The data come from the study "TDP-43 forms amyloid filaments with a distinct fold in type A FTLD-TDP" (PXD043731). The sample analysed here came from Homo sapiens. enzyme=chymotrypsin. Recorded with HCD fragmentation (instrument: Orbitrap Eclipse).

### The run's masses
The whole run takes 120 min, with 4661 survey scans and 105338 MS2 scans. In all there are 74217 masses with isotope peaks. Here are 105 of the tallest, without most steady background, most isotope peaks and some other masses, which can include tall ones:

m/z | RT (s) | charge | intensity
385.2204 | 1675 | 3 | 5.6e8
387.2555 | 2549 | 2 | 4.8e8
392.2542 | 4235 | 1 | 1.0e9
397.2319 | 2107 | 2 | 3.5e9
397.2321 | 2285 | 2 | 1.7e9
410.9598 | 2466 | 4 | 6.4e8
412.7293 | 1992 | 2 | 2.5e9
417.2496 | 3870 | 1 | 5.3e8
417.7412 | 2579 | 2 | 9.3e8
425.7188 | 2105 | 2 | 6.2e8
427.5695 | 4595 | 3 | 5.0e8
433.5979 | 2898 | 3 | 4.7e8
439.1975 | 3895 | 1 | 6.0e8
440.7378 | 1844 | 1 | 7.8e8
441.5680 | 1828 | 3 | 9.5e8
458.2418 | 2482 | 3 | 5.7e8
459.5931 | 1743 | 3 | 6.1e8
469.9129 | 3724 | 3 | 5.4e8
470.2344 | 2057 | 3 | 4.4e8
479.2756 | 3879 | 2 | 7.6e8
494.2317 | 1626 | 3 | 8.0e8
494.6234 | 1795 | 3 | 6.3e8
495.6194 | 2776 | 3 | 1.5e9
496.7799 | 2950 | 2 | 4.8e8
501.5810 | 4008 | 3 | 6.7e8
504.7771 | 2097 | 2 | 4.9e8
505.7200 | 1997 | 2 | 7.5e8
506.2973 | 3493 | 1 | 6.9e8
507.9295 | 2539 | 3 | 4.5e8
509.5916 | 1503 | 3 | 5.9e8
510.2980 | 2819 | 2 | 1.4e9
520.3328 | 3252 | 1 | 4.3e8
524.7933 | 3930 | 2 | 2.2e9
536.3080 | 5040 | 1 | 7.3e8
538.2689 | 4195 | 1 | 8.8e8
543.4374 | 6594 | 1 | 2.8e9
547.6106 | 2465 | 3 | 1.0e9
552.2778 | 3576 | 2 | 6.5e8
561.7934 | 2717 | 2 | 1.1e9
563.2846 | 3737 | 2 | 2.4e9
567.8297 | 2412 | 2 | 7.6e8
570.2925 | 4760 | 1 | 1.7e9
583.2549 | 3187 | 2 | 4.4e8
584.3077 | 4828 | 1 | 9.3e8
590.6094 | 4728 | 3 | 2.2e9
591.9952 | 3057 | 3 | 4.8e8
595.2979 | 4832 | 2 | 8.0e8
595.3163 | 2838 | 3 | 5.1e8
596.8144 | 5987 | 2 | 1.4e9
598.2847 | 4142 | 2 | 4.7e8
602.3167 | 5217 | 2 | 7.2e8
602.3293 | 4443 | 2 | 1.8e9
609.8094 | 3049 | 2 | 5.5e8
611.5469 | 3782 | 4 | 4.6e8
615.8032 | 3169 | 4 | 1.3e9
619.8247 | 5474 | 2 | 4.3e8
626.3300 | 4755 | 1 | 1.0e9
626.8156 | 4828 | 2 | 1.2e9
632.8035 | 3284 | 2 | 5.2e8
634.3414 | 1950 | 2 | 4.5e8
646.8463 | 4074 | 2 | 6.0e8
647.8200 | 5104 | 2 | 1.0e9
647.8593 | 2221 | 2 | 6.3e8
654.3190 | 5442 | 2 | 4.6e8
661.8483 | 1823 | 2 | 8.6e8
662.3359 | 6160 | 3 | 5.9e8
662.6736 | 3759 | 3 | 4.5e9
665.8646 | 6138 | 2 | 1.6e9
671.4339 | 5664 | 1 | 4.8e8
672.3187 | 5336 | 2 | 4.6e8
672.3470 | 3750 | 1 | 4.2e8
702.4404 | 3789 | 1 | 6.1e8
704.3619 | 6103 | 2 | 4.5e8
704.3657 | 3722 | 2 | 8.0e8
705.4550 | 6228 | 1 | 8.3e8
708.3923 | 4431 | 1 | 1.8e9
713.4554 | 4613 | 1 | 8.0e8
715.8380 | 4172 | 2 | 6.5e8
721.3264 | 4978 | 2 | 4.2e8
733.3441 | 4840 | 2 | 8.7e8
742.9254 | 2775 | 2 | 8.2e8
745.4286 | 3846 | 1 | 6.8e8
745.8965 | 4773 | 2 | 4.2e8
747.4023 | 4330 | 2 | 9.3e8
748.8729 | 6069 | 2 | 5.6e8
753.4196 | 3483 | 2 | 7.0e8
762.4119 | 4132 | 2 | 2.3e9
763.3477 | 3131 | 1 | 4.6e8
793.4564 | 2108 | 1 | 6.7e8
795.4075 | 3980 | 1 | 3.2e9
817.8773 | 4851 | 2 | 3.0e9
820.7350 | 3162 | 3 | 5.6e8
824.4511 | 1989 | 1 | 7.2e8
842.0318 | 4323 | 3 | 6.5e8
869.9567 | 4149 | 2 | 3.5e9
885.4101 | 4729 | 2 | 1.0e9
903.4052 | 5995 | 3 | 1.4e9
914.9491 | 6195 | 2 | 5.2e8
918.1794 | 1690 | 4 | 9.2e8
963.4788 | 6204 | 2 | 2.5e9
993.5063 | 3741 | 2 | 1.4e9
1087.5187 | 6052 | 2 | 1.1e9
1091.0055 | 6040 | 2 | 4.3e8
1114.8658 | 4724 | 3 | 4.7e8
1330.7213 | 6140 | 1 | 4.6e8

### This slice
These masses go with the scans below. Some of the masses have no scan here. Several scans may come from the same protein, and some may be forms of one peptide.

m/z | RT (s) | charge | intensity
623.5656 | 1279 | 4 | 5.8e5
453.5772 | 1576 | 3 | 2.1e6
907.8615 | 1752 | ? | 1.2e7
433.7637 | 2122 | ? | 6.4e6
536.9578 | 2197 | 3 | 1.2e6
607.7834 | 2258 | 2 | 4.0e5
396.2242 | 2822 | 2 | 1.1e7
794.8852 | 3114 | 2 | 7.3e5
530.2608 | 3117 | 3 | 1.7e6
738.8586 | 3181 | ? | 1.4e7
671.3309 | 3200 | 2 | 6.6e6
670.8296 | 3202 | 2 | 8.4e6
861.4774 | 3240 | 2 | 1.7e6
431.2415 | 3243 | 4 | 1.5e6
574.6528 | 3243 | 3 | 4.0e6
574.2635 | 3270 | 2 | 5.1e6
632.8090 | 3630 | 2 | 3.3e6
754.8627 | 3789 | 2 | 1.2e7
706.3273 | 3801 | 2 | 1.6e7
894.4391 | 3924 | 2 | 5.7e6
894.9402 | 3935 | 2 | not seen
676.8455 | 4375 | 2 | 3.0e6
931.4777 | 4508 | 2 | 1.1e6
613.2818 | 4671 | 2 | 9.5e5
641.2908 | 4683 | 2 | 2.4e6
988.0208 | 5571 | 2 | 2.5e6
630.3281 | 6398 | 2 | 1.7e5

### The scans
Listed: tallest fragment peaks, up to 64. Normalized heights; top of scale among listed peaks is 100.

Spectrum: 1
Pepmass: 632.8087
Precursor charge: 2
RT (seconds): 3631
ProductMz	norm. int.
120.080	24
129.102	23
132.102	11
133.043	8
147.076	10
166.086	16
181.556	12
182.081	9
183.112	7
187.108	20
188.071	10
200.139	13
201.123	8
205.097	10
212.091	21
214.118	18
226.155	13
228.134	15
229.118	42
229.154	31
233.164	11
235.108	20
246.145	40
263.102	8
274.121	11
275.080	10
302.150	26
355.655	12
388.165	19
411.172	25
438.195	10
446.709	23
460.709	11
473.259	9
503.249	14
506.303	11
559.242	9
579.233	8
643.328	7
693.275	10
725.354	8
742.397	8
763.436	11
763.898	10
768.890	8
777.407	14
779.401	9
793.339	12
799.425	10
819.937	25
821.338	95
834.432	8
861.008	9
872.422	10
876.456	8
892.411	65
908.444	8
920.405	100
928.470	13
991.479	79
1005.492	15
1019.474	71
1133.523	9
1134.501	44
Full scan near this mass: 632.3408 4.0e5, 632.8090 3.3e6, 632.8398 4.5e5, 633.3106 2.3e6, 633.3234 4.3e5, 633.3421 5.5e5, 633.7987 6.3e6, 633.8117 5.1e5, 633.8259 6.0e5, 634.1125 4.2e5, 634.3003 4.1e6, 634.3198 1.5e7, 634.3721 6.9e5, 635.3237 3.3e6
Best candidate: DFC(+57.02)RGGQVVNL
Confidence: 99%
Competing matches: none
Identified fragments:
ion	m/z
y1	132.10
y2	246.15
b2	263.10
b4	579.23
b6	693.28
b7	821.34
b7^2	411.17
b8	920.41
b8^2	460.71
b9	1019.47
b10	1133.52
y2-H2O	228.13
y2-NH3	229.12
a2	235.11
a7	793.34
a8	892.41
a9	991.48
immonium F	120.08
immonium C(cam)	133.04

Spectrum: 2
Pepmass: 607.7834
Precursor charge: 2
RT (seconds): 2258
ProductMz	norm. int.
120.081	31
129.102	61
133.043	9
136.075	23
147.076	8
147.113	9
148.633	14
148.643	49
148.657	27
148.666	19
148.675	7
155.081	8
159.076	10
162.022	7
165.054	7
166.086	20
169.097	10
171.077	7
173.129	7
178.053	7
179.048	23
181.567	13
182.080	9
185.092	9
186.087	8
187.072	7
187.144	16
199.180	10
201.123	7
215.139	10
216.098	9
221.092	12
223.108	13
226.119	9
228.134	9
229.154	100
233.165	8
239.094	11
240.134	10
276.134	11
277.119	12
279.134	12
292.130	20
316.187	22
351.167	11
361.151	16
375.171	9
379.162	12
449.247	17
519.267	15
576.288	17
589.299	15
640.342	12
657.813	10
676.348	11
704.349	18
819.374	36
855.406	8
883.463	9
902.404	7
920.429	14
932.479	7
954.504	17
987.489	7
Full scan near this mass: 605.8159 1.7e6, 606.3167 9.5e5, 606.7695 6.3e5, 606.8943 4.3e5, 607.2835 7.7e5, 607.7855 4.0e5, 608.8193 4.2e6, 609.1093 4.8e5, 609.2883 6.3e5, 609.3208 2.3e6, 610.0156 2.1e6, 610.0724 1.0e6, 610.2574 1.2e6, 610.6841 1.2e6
Best candidate: RFGSAGQDTQF with an M+1 precursor
Confidence: 99%
Competing matches: none
Identified fragments:
ion	m/z
y1	166.09
b5	519.27
b6	576.29
b7	704.35
b8	819.37
b9	920.43
y2-H2O	276.13
y2-NH3	277.12
b9-H2O	902.40
a7	676.35
immonium F	120.08

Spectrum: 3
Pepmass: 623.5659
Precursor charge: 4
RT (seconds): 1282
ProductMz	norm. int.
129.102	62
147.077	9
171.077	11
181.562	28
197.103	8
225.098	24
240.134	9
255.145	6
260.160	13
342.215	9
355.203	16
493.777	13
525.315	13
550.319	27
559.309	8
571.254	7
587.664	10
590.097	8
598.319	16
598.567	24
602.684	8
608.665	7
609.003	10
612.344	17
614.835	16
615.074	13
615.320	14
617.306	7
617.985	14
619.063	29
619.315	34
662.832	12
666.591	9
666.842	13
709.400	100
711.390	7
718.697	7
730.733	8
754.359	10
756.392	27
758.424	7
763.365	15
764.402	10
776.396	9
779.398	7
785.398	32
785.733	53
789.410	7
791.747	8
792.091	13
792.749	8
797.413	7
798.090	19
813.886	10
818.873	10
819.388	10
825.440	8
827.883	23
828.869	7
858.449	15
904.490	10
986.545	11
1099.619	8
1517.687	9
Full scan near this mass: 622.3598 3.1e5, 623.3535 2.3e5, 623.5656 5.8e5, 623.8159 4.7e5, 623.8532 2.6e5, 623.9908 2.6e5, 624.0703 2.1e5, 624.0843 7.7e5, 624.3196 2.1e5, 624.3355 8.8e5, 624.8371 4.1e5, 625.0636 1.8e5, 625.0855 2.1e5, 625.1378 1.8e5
Best candidate: HSLGNISRGGSGGSGSGGEKPSGPVPR
Confidence: 90%
Competing matches: none
Identified fragments:
ion	m/z
y5	525.32
y6	612.34
y7	709.40
y7^2	355.20
y18^2	785.40
y19^2	813.89
y24^3	718.70
y25^3	756.39
b2	225.10
b15^2	662.83
b18^2	763.37
b19^2	827.88
y2-NH3	255.15
b9-H2O	904.49
b18-H2O^2	754.36
b19-H2O^2	818.87
a2	197.10
prec-H2O^4	619.06
prec-NH3^4	619.32

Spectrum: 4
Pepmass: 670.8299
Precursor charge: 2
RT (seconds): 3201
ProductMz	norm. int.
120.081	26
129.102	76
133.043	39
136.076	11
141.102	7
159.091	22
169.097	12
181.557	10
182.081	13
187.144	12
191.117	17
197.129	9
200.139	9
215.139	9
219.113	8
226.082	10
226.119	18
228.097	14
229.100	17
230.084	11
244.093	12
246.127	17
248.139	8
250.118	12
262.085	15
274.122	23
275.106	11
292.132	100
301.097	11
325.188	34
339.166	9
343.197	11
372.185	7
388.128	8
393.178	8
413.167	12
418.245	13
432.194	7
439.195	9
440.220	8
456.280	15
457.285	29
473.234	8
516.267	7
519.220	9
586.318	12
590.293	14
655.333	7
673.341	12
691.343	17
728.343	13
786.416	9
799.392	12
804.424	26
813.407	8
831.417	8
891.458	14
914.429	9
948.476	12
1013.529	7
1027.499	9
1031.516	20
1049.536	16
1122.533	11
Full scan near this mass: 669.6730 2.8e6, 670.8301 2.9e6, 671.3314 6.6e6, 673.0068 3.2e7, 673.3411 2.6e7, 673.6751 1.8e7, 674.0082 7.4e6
Best candidate: FAKAGDTLSGTC(+57.02)L
Confidence: 99%
Competing matches: none
Identified fragments:
ion	m/z
y2	292.13
y3	393.18
y11	1122.53
b2	219.11
b4	418.25
b6	590.29
b7	691.34
b8	804.42
b9	891.46
b10	948.48
b11	1049.54
y2-H2O	274.12
y4-H2O	432.19
y5-H2O	519.22
b7-H2O	673.34
b8-H2O	786.42
b11-H2O	1031.52
b11-H2O^2	516.27
a2	191.12
internal-AGD	244.09
internal-KAGD	372.19
immonium F	120.08
immonium C(cam)	133.04

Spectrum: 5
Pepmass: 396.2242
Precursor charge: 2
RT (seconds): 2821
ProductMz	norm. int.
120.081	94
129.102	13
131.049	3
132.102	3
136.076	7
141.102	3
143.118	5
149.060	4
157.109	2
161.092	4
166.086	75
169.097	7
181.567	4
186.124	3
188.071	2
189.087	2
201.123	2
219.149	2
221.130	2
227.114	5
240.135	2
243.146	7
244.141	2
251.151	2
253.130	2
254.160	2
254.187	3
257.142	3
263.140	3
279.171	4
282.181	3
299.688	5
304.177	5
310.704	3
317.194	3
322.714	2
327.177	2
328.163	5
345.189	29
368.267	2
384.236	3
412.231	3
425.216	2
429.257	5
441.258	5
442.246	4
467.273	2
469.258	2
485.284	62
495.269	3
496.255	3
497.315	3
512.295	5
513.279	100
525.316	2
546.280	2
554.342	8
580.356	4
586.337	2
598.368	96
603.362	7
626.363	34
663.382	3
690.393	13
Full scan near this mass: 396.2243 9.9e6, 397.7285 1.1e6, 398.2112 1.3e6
Best candidate: TSRPALF
Confidence: 99%
Competing matches: none
Identified fragments:
ion	m/z
y1	166.09
y2	279.17
y5	603.36
y6	690.39
b2	189.09
b3	345.19
b4	442.25
b5	513.28
b5^2	257.14
b6	626.36
y5-NH3	586.34
b3-H2O	327.18
b3-NH3	328.16
b4-NH3	425.22
b5-H2O	495.27
b5-NH3	496.26
a2	161.09
a3	317.19
a5	485.28
a6	598.37
internal-PA-CO	141.10
internal-PA	169.10
internal-SR	244.14
internal-RP	254.16
internal-PAL	282.18
internal-SRPA	412.23
immonium F	120.08

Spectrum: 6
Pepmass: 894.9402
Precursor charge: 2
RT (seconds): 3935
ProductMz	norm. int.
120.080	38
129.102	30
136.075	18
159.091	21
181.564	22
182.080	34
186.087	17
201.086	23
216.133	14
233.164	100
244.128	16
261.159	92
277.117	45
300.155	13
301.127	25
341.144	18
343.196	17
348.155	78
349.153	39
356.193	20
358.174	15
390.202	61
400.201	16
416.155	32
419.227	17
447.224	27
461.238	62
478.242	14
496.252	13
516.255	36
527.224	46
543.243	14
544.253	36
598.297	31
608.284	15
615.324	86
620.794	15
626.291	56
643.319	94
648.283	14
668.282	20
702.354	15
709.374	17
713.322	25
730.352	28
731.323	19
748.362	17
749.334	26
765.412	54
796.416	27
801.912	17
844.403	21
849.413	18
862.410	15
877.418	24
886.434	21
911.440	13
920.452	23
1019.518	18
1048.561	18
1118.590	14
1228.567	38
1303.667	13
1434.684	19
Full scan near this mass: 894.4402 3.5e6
Best candidate: IFEAVSTEDSKTIQGY with an M+1 precursor
Confidence: 99%
Competing matches: none
Identified fragments:
ion	m/z
y1	182.08
y7	796.42
y8	911.44
y11	1228.57
b2	261.16
b3	390.20
b4	461.24
b8	877.42
y8-H2O^2	447.22
b13-H2O^2	702.35
a2	233.16
internal-EAV	300.16
internal-TIQ	343.20
internal-FEA	348.16
immonium F	120.08
immonium Y	136.08

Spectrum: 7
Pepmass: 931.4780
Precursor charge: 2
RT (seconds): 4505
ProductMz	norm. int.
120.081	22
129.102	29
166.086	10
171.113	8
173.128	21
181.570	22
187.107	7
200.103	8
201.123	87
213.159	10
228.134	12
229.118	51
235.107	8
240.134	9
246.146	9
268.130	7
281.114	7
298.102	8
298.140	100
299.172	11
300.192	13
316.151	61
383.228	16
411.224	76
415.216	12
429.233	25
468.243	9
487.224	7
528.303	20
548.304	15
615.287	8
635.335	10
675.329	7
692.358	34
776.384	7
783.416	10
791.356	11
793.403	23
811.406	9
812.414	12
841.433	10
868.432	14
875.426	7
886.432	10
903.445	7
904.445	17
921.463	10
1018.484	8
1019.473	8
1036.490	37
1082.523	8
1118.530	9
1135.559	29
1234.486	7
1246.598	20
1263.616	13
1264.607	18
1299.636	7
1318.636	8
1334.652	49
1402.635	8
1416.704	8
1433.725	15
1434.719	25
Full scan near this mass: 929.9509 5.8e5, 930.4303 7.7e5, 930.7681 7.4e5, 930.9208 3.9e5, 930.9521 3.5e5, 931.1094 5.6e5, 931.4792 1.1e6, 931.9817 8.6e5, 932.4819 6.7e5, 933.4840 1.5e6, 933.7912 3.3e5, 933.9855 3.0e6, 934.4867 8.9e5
Best candidate: DISIVAQVDQTGSKSSNL
Confidence: 99%
Competing matches: none
Identified fragments:
ion	m/z
y2	246.15
y5	548.30
y6	635.34
y7	692.36
y8	793.40
y9	921.46
y10	1036.49
y11	1135.56
y12	1263.62
y13	1334.65
y14	1433.73
b2	229.12
b3	316.15
b4	429.23
b5	528.30
y2-H2O	228.13
y7-NH3	675.33
y8-NH3	776.38
y9-H2O	903.45
y9-NH3	904.45
y10-H2O	1018.48
y10-NH3	1019.47
y11-NH3	1118.53
y12-NH3	1246.60
y14-NH3	1416.70
b3-H2O	298.14
b4-H2O	411.22
a2	201.12
internal-VA	171.11
internal-AQ	200.10
internal-IV	213.16
internal-VAQ	299.17
internal-SIV	300.19
y14 isotope	1434.72

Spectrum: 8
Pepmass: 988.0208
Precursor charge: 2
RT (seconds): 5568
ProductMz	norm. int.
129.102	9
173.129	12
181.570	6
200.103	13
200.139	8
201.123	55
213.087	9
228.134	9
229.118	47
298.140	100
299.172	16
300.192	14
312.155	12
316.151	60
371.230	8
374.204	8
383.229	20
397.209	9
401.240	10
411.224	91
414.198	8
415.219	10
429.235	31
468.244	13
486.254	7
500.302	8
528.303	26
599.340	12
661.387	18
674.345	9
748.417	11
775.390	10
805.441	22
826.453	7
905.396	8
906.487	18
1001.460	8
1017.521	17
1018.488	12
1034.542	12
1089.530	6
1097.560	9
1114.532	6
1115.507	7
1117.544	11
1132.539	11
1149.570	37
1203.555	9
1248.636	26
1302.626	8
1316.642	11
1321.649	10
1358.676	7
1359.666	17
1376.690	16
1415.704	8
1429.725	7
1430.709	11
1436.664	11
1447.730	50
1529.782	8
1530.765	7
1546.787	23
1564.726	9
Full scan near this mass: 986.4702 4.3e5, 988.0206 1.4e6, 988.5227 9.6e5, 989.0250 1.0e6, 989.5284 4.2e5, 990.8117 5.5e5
Compared with scan 7, the neutral mass is about 113.09 Da heavier. The peaks in common include scan 7's b2, b3, b4 and b5. Shifted by that mass: scan 7's y5 to 661.39 (y6 here), y6 to 748.42 (y7 here), y7 to 805.44 (y8 here), y8 to 906.49 (y9 here), y9 to 1034.54 (y10 here).
Best candidate: DISIVAQVDQTGSKSSNLL
Confidence: 99%
Competing matches: none
Identified fragments:
ion	m/z
y6	661.39
y7	748.42
y8	805.44
y9	906.49
y10	1034.54
y11	1149.57
y12	1248.64
y13	1376.69
y14	1447.73
y15	1546.79
b2	229.12
b3	316.15
b4	429.24
b5	528.30
b6	599.34
b8	826.45
b15	1529.78
y10-NH3	1017.52
y11-NH3	1132.54
y13-H2O	1358.68
y13-NH3	1359.67
y14-H2O	1429.73
y14-NH3	1430.71
b3-H2O	298.14
b4-H2O	411.22
a2	201.12
a4	401.24
internal-AQ	200.10
internal-QV-CO	200.14
internal-QV	228.13
internal-VAQ	299.17
internal-SIV	300.19
internal-SIVA	371.23
internal-TGSK	374.20
internal-AQVD	414.20

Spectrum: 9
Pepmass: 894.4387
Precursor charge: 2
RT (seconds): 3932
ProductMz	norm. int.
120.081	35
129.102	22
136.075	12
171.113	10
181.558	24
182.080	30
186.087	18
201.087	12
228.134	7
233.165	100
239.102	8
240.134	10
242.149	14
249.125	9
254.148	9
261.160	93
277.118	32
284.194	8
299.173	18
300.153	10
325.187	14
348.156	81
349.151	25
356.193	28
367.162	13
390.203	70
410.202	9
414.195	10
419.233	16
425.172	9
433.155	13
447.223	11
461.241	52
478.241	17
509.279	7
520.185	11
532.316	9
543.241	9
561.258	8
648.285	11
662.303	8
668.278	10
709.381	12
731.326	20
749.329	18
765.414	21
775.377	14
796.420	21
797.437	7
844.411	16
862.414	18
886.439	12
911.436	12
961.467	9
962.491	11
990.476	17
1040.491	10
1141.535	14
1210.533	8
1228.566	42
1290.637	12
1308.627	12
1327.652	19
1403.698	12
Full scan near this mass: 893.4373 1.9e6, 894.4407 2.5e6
Best candidate: IFEAVSTEDSKTIQGY
Confidence: 99%
Competing matches: none
Identified fragments:
ion	m/z
y1	182.08
y2	239.10
y3	367.16
y6	709.38
y7	796.42
y8	911.44
y9	1040.49
y10	1141.54
y11	1228.57
y12	1327.65
b2	261.16
b3	390.20
b4	461.24
b12	1308.63
b14^2	775.38
y3-H2O	349.15
y8-H2O^2	447.22
b12-H2O	1290.64
b13-H2O	1403.70
a2	233.17
internal-AV	171.11
internal-QG	186.09
internal-EA	201.09
internal-IQ	242.15
internal-FE-CO	249.13
internal-FE	277.12
internal-IQG	299.17
internal-EAV	300.15
internal-FEA	348.16
internal-STED	433.16
immonium F	120.08
immonium Y	136.08

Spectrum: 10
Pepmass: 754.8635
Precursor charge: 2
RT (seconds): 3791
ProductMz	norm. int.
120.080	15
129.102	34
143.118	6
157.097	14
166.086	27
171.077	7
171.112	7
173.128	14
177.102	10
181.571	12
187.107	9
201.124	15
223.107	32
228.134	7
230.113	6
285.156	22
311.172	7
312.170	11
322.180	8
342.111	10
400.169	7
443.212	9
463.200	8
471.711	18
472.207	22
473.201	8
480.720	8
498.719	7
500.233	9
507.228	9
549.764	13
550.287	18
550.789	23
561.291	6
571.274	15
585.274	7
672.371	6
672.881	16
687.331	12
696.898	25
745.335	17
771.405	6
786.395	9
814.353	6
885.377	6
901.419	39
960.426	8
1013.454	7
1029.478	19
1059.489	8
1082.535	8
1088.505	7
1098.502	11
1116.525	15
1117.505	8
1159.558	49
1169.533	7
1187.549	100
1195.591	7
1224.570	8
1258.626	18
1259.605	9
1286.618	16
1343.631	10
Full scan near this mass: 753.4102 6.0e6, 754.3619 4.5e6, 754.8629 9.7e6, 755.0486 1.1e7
Best candidate: GVQMDRVDQSAVGF
Confidence: 99%
Competing matches: none
Identified fragments:
ion	m/z
y1	166.09
y2	223.11
y3	322.18
y11	1224.57
b2	157.10
b3	285.16
b6	687.33
b7	786.40
b8	901.42
b9	1029.48
b10	1116.53
b11	1187.55
b12	1286.62
b13	1343.63
b10-H2O	1098.50
b11-H2O	1169.53
b11-H2O^2	585.27
a2	129.10
a11	1159.56
a12	1258.63
internal-AV-CO	143.12
internal-AV	171.11
internal-VQ	228.13
immonium F	120.08

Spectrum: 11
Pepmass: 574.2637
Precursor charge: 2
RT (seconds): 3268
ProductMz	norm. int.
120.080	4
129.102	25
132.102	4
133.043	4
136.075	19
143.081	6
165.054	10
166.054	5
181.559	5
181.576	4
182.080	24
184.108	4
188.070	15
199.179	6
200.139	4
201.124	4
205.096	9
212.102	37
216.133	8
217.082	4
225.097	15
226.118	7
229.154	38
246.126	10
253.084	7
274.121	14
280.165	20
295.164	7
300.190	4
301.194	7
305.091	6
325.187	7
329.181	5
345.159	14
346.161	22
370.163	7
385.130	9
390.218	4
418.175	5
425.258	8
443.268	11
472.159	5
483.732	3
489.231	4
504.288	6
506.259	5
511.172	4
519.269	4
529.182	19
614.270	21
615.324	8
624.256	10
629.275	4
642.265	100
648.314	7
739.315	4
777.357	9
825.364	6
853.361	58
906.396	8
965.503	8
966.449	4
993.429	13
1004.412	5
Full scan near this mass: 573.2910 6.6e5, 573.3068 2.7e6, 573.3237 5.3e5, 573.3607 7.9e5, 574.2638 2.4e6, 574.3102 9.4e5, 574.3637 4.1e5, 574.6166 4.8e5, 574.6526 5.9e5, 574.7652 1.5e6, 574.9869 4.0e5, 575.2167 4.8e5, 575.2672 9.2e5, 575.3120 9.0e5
Best candidate: SHC(+57.02)SGLPNIY
Confidence: 99%
Competing matches: none
Identified fragments:
ion	m/z
y1	182.08
y2	295.16
y4	506.26
b2	225.10
b3	385.13
b4	472.16
b5	529.18
b6	642.27
b7	739.32
b7^2	370.16
b8	853.36
b9	966.45
b9^2	483.73
y4-NH3	489.23
y8-NH3	906.40
b5-H2O	511.17
b6-H2O	624.26
b8-H2O^2	418.18
a6	614.27
a8	825.36
internal-PN-CO	184.11
internal-PN	212.10
internal-C(+57.02)SG	305.09
internal-LPN	325.19
immonium C(cam)	133.04
immonium Y	136.08

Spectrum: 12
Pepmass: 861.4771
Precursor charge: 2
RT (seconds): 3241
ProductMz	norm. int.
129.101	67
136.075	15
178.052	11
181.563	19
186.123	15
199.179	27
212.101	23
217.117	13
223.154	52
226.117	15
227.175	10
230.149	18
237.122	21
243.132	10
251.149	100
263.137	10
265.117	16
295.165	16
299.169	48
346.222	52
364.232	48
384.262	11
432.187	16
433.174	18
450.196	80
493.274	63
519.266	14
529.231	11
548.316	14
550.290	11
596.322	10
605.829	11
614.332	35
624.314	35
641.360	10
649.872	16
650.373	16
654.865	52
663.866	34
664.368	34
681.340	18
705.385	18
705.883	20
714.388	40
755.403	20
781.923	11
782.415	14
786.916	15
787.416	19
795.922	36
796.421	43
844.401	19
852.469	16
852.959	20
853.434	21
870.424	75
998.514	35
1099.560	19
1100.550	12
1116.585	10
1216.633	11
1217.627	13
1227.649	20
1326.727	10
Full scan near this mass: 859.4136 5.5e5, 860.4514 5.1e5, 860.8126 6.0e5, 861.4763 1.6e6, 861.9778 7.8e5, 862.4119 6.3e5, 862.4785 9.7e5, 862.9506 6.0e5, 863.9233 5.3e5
Best candidate: NEERLIDKTKVTYL
Confidence: 99%
Competing matches: none
Identified fragments:
ion	m/z
y2	295.17
b4	529.23
b6	755.40
b7	870.42
b8	998.51
b9	1099.56
b9^2	550.29
b10	1227.65
b10^2	614.33
b11	1326.73
b11^2	663.87
b12^2	714.39
b13^2	795.92
b5-H2O	624.31
b10-NH3^2	605.83
b11-H2O^2	654.87
b12-H2O^2	705.39
b12-NH3^2	705.88
b13-H2O^2	786.92
b13-NH3^2	787.42
prec-H2O^2	852.47
prec-NH3^2	852.96
immonium Y	136.08
b11^2 isotope	664.37
b13^2 isotope	796.42

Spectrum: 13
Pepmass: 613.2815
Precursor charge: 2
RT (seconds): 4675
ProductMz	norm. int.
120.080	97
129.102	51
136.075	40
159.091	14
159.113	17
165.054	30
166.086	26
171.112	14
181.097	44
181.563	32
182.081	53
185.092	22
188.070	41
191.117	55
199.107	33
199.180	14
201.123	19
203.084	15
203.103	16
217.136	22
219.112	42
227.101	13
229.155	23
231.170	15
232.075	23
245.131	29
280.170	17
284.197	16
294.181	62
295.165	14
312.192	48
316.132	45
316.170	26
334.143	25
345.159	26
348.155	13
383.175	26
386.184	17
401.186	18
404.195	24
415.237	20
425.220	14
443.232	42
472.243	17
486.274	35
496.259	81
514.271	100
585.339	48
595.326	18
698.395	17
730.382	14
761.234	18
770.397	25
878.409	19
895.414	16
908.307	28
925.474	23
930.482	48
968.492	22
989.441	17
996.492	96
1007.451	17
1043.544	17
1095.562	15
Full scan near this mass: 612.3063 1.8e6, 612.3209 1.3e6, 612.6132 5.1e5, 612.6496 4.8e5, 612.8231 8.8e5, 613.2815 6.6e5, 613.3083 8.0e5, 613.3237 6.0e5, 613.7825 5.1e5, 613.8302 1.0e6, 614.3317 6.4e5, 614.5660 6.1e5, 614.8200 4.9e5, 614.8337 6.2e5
Best candidate: FAETMELHTF
Confidence: 90%
Competing matches: none
Identified fragments:
ion	m/z
y1	166.09
y3	404.20
y7	878.41
y8	1007.45
b2	219.11
b3	348.16
y3-H2O	386.18
y8-H2O	989.44
a2	191.12
immonium F	120.08

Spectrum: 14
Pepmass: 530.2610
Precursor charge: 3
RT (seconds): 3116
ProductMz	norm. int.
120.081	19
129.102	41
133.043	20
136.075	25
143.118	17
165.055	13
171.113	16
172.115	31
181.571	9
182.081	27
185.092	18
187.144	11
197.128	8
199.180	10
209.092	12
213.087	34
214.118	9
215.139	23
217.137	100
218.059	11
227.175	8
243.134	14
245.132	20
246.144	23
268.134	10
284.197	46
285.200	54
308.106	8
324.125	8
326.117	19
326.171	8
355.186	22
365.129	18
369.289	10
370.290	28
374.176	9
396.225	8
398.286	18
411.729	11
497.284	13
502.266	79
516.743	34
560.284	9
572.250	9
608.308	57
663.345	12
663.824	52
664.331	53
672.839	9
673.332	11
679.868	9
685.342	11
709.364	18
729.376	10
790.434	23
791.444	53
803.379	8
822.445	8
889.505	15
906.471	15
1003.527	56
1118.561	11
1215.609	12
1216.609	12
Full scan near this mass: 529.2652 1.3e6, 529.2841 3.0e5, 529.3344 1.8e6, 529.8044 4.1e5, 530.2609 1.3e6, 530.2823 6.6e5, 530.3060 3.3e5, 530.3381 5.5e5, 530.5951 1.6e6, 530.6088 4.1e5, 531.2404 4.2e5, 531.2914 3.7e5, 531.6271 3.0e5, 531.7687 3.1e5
Best candidate: MLEPDPDKRPDIY
Confidence: 99%
Competing matches: none
Identified fragments:
ion	m/z
y1	182.08
y5	663.35
y6	791.44
y6^2	396.23
y7	906.47
y8	1003.53
y8^2	502.27
y9	1118.56
y10	1215.61
y10^2	608.31
y12^2	729.38
b2	245.13
b3	374.18
y11-H2O^2	663.82
a2	217.14
internal-PDI	326.17
internal-PDKR	497.28
internal-PDPDKR	709.36
immonium Y	136.08
y11-H2O^2 isotope	664.33
y10 isotope	1216.61

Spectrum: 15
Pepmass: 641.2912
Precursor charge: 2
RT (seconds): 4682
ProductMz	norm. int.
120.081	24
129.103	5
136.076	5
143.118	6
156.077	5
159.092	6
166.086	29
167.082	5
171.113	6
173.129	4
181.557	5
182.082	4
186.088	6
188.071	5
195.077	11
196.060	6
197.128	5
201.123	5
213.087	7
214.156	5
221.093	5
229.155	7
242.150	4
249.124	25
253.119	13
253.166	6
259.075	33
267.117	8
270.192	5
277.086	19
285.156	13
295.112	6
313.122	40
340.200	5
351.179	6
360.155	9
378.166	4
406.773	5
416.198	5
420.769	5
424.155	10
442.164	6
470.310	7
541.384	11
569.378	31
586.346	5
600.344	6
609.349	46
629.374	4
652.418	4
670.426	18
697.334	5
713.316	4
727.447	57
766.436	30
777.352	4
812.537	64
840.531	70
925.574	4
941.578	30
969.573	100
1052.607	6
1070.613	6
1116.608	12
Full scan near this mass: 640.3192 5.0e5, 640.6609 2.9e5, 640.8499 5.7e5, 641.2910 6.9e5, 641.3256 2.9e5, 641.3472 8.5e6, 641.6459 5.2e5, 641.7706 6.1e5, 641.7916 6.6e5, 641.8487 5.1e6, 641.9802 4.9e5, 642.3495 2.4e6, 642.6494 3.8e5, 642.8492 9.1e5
Best candidate: QIWDTAGQESF
Confidence: 55%
Competing matches: none
Identified fragments:
ion	m/z
y1	166.09
y2	253.12
b2	242.15
b6-H2O	697.33
a2	214.16
immonium F	120.08
immonium W	159.09

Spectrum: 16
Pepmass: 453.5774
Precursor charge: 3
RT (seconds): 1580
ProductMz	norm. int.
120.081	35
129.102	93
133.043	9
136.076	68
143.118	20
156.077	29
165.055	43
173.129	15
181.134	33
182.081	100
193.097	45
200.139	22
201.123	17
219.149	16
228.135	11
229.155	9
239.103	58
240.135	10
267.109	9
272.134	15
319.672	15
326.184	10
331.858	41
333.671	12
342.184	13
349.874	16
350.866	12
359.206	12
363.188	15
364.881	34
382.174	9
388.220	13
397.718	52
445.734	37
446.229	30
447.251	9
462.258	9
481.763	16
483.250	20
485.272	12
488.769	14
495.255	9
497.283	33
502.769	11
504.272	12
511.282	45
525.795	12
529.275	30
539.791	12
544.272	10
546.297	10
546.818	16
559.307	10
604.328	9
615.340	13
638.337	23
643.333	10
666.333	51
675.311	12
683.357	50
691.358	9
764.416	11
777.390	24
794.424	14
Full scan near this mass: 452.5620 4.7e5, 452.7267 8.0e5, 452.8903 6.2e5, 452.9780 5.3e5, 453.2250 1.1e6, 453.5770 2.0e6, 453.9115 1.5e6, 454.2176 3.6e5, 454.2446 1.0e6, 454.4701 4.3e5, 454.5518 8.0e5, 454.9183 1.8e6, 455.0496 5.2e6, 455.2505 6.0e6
Best candidate: RDLSGHKNIVGY
Confidence: 99%
Competing matches: none
Identified fragments:
ion	m/z
y1	182.08
y2	239.10
b2	272.13
b5	529.28
b6	666.33
b6^2	333.67
b7	794.42
b7^2	397.72
b9^2	511.28
b8-H2O^2	445.73
b8-NH3^2	446.23
b9-NH3^2	502.77
a6	638.34
immonium Y	136.08

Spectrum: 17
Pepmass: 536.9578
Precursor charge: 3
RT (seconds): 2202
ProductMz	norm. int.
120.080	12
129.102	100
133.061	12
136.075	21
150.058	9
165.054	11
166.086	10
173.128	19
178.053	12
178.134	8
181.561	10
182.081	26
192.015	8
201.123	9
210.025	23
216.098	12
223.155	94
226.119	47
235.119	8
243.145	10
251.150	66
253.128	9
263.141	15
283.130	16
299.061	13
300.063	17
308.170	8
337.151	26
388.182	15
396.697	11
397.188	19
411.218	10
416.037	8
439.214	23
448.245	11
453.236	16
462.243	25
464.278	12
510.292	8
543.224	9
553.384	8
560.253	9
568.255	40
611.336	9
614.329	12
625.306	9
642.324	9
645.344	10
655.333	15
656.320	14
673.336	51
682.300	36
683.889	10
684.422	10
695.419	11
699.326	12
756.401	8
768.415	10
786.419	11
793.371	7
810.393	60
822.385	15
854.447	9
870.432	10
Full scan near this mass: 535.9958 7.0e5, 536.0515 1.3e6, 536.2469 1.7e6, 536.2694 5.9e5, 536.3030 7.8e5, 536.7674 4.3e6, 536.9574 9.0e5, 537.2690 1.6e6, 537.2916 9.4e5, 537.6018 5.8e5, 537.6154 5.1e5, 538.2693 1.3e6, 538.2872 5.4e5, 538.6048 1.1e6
Against scan 12, this peptide measures about 113.09 Da lighter. Recurring here: that scan's b7 and b10^2. Shifted by that mass: scan 12's b6 to 642.32 (b5 here), y2 to 182.08 (y1 here).
Best candidate: NEERLIDKTKVTY
Confidence: 90%
Competing matches: none
Identified fragments:
ion	m/z
y1	182.08
y2	283.13
y4	510.29
y5	611.34
y7	854.45
b5	642.32
b7	870.43
b10^2	614.33
b5-NH3	625.31
a2	216.10
immonium Y	136.08

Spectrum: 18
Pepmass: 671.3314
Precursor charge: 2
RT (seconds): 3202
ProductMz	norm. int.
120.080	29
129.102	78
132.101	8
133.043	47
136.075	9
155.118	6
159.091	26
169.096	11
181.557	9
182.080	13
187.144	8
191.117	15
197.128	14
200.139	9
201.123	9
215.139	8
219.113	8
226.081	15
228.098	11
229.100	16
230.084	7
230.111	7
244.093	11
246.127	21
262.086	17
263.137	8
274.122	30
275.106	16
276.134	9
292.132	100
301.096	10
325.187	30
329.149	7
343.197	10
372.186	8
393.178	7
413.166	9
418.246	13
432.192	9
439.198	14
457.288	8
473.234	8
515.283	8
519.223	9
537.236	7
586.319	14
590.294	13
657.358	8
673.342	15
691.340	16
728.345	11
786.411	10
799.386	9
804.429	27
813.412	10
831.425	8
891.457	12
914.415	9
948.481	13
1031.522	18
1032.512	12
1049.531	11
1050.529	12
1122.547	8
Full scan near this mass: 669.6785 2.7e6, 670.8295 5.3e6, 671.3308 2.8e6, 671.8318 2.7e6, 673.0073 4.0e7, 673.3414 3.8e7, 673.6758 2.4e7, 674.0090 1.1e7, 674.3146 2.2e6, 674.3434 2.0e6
Best candidate: FAKAGDTLSGTC(+57.02)L with an M+1 precursor
Confidence: 99%
Competing matches: none
Identified fragments:
ion	m/z
y1	132.10
y2	292.13
y3	393.18
y5	537.24
y11	1122.55
b2	219.11
b4	418.25
b6	590.29
b7	691.34
b8	804.43
b9	891.46
b10	948.48
b11	1049.53
y2-H2O	274.12
y4-H2O	432.19
y5-H2O	519.22
b8-H2O	786.41
b11-H2O	1031.52
b11-NH3	1032.51
a2	191.12
internal-AGD	244.09
internal-KAGD	372.19
immonium F	120.08
immonium C(cam)	133.04
b11 isotope	1050.53

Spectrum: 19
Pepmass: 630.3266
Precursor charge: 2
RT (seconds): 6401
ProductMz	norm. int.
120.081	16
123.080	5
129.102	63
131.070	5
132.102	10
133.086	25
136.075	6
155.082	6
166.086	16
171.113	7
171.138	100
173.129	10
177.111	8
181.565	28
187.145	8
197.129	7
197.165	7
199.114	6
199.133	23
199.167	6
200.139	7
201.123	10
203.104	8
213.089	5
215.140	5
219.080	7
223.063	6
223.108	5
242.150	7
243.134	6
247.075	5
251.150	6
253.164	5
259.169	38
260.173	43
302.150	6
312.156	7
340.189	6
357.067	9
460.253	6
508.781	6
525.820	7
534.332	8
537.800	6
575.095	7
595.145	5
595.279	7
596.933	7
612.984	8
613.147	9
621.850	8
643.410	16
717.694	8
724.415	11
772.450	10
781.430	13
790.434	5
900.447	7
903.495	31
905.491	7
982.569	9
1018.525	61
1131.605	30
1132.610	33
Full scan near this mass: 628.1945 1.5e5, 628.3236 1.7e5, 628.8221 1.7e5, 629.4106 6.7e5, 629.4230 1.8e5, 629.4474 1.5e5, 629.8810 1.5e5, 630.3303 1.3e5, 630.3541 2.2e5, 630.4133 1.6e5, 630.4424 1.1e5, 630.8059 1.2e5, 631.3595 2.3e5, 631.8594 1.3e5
Best candidate: no reliable match

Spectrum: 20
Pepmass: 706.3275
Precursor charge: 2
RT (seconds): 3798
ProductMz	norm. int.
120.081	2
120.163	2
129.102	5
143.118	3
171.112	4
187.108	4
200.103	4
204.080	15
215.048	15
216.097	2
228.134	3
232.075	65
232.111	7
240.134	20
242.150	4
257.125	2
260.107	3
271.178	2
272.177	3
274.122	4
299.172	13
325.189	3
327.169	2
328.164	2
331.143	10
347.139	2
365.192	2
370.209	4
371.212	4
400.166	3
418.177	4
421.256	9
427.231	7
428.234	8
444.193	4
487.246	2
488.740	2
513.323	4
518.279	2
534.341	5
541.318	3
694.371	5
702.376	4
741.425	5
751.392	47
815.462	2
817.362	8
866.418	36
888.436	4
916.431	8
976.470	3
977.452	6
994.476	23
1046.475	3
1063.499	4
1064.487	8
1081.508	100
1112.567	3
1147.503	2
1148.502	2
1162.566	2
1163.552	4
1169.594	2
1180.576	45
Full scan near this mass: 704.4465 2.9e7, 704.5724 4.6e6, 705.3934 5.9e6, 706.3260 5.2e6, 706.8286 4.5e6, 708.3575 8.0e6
Best candidate: AC(+57.02)VSQDGC(+57.02)LRVF
Confidence: 99%
Competing matches: none
Identified fragments:
ion	m/z
y3	421.26
y4	534.34
y5	694.37
y6	751.39
y7	866.42
y8	994.48
y9	1081.51
y10	1180.58
b2	232.08
b3	331.14
b4	418.18
b10	1147.50
y8-H2O	976.47
y8-NH3	977.45
y8-H2O^2	488.74
y9-H2O	1063.50
y9-NH3	1064.49
y10-H2O	1162.57
y10-NH3	1163.55
b4-H2O	400.17
a2	204.08
internal-VS	187.11
internal-SQ	216.10
internal-C(+57.02)V-CO	232.11
internal-C(+57.02)V	260.11
internal-C(+57.02)L	274.12
internal-C(+57.02)VS	347.14
internal-GC(+57.02)LR	487.25
immonium F	120.08
b10 isotope	1148.50

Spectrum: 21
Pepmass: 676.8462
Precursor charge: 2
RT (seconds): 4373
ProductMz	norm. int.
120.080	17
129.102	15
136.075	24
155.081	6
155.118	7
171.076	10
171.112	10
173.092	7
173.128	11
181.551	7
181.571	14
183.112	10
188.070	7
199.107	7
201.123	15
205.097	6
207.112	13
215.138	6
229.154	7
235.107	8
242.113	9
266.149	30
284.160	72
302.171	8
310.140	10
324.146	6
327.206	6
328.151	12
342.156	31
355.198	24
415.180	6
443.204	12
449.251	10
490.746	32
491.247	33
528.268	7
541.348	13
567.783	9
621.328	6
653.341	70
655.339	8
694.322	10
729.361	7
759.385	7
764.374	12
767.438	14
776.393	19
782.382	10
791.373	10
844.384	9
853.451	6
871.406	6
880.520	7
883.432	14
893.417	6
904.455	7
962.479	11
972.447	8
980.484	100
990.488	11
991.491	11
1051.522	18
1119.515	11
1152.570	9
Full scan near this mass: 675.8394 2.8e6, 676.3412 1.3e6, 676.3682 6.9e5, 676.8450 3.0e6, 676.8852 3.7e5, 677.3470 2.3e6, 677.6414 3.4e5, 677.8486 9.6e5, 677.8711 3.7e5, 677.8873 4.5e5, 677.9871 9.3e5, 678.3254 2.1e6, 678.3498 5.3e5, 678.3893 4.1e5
Best candidate: LSTAPTEPLTHW
Confidence: 99%
Competing matches: none
Identified fragments:
ion	m/z
y1	205.10
y2	342.16
y3	443.20
y5	653.34
y6	782.38
y7	883.43
y8	980.48
y8^2	490.75
y9	1051.52
y10	1152.57
b2	201.12
b3	302.17
y2-H2O	324.15
y6-H2O	764.37
y8-H2O	962.48
y10-H2O^2	567.78
b2-H2O	183.11
b3-H2O	284.16
b4-H2O	355.20
a2	173.13
internal-TA-H2O	155.08
internal-PT-CO	171.11
internal-TA	173.09
internal-PT	199.11
internal-LT	215.14
internal-PTE-H2O	310.14
internal-PTE	328.15
internal-PLTH	449.25
y8^2 isotope	491.25

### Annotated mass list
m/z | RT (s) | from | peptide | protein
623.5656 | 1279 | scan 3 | HSLGNISRGGSGGSGSGGEKPSGPVPR | DMWD
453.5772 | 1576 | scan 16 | RDLSGHKNIVGY | AAK1
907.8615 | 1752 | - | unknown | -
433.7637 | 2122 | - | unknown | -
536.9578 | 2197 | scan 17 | NEERLIDKTKVTY | DMWD
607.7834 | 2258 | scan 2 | RFGSAGQDTQF with an M+1 precursor | DMWD
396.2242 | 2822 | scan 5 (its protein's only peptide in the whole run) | TSRPALF | CDIPT (rests on one peptide)
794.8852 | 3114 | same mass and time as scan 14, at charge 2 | MLEPDPDKRPDIY | AAK1
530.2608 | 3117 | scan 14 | MLEPDPDKRPDIY | AAK1
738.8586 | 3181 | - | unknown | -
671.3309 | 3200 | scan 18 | FAKAGDTLSGTC(+57.02)L with an M+1 precursor | CARM1
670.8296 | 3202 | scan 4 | FAKAGDTLSGTC(+57.02)L | CARM1
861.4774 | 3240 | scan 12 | NEERLIDKTKVTYL | DMWD
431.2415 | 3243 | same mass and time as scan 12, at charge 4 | NEERLIDKTKVTYL | DMWD
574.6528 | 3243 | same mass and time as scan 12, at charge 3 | NEERLIDKTKVTYL | DMWD
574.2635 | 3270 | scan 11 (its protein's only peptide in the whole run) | SHC(+57.02)SGLPNIY | ACOX1 (rests on one peptide)
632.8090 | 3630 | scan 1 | DFC(+57.02)RGGQVVNL | AAK1
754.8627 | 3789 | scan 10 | GVQMDRVDQSAVGF | CTTN
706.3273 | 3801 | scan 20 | AC(+57.02)VSQDGC(+57.02)LRVF | DMWD
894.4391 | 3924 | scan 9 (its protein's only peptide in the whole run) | IFEAVSTEDSKTIQGY | RFTN1 (rests on one peptide)
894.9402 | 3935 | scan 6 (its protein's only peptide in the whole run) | IFEAVSTEDSKTIQGY with an M+1 precursor | RFTN1 (rests on one peptide)
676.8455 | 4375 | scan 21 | LSTAPTEPLTHW | CARM1
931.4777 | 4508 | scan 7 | DISIVAQVDQTGSKSSNL | CARM1
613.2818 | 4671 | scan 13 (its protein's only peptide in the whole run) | FAETMELHTF | SPIRE1 (rests on one peptide)
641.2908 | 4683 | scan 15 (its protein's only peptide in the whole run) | QIWDTAGQESF (uncertain) | RAB2A (or a close relative), if the peptide is right (rests on one peptide)
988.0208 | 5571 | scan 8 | DISIVAQVDQTGSKSSNLL | CARM1
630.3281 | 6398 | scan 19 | unknown | -

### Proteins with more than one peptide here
- Scans 1, 14 and 16: 3 peptides of AP2-associated protein kinase 1 (AAK1, Q2M2I8). These scans cover residues 95-106, 127-137 and 293-305 of its 961 residues.
- Scans 2, 3, 12, 17 and 20: 5 peptides of Dystrophia myotonica WD repeat-containing protein (DMWD, Q09019). These scans cover residues 206-219, 300-311, 430-440 and 544-570 of its 674 residues.
- Scans 4, 7, 8, 18 and 21: 4 peptides of Histone-arginine methyltransferase CARM1 (CARM1, Q86X55). These scans cover residues 404-415, 427-439 and 449-467 of its 608 residues.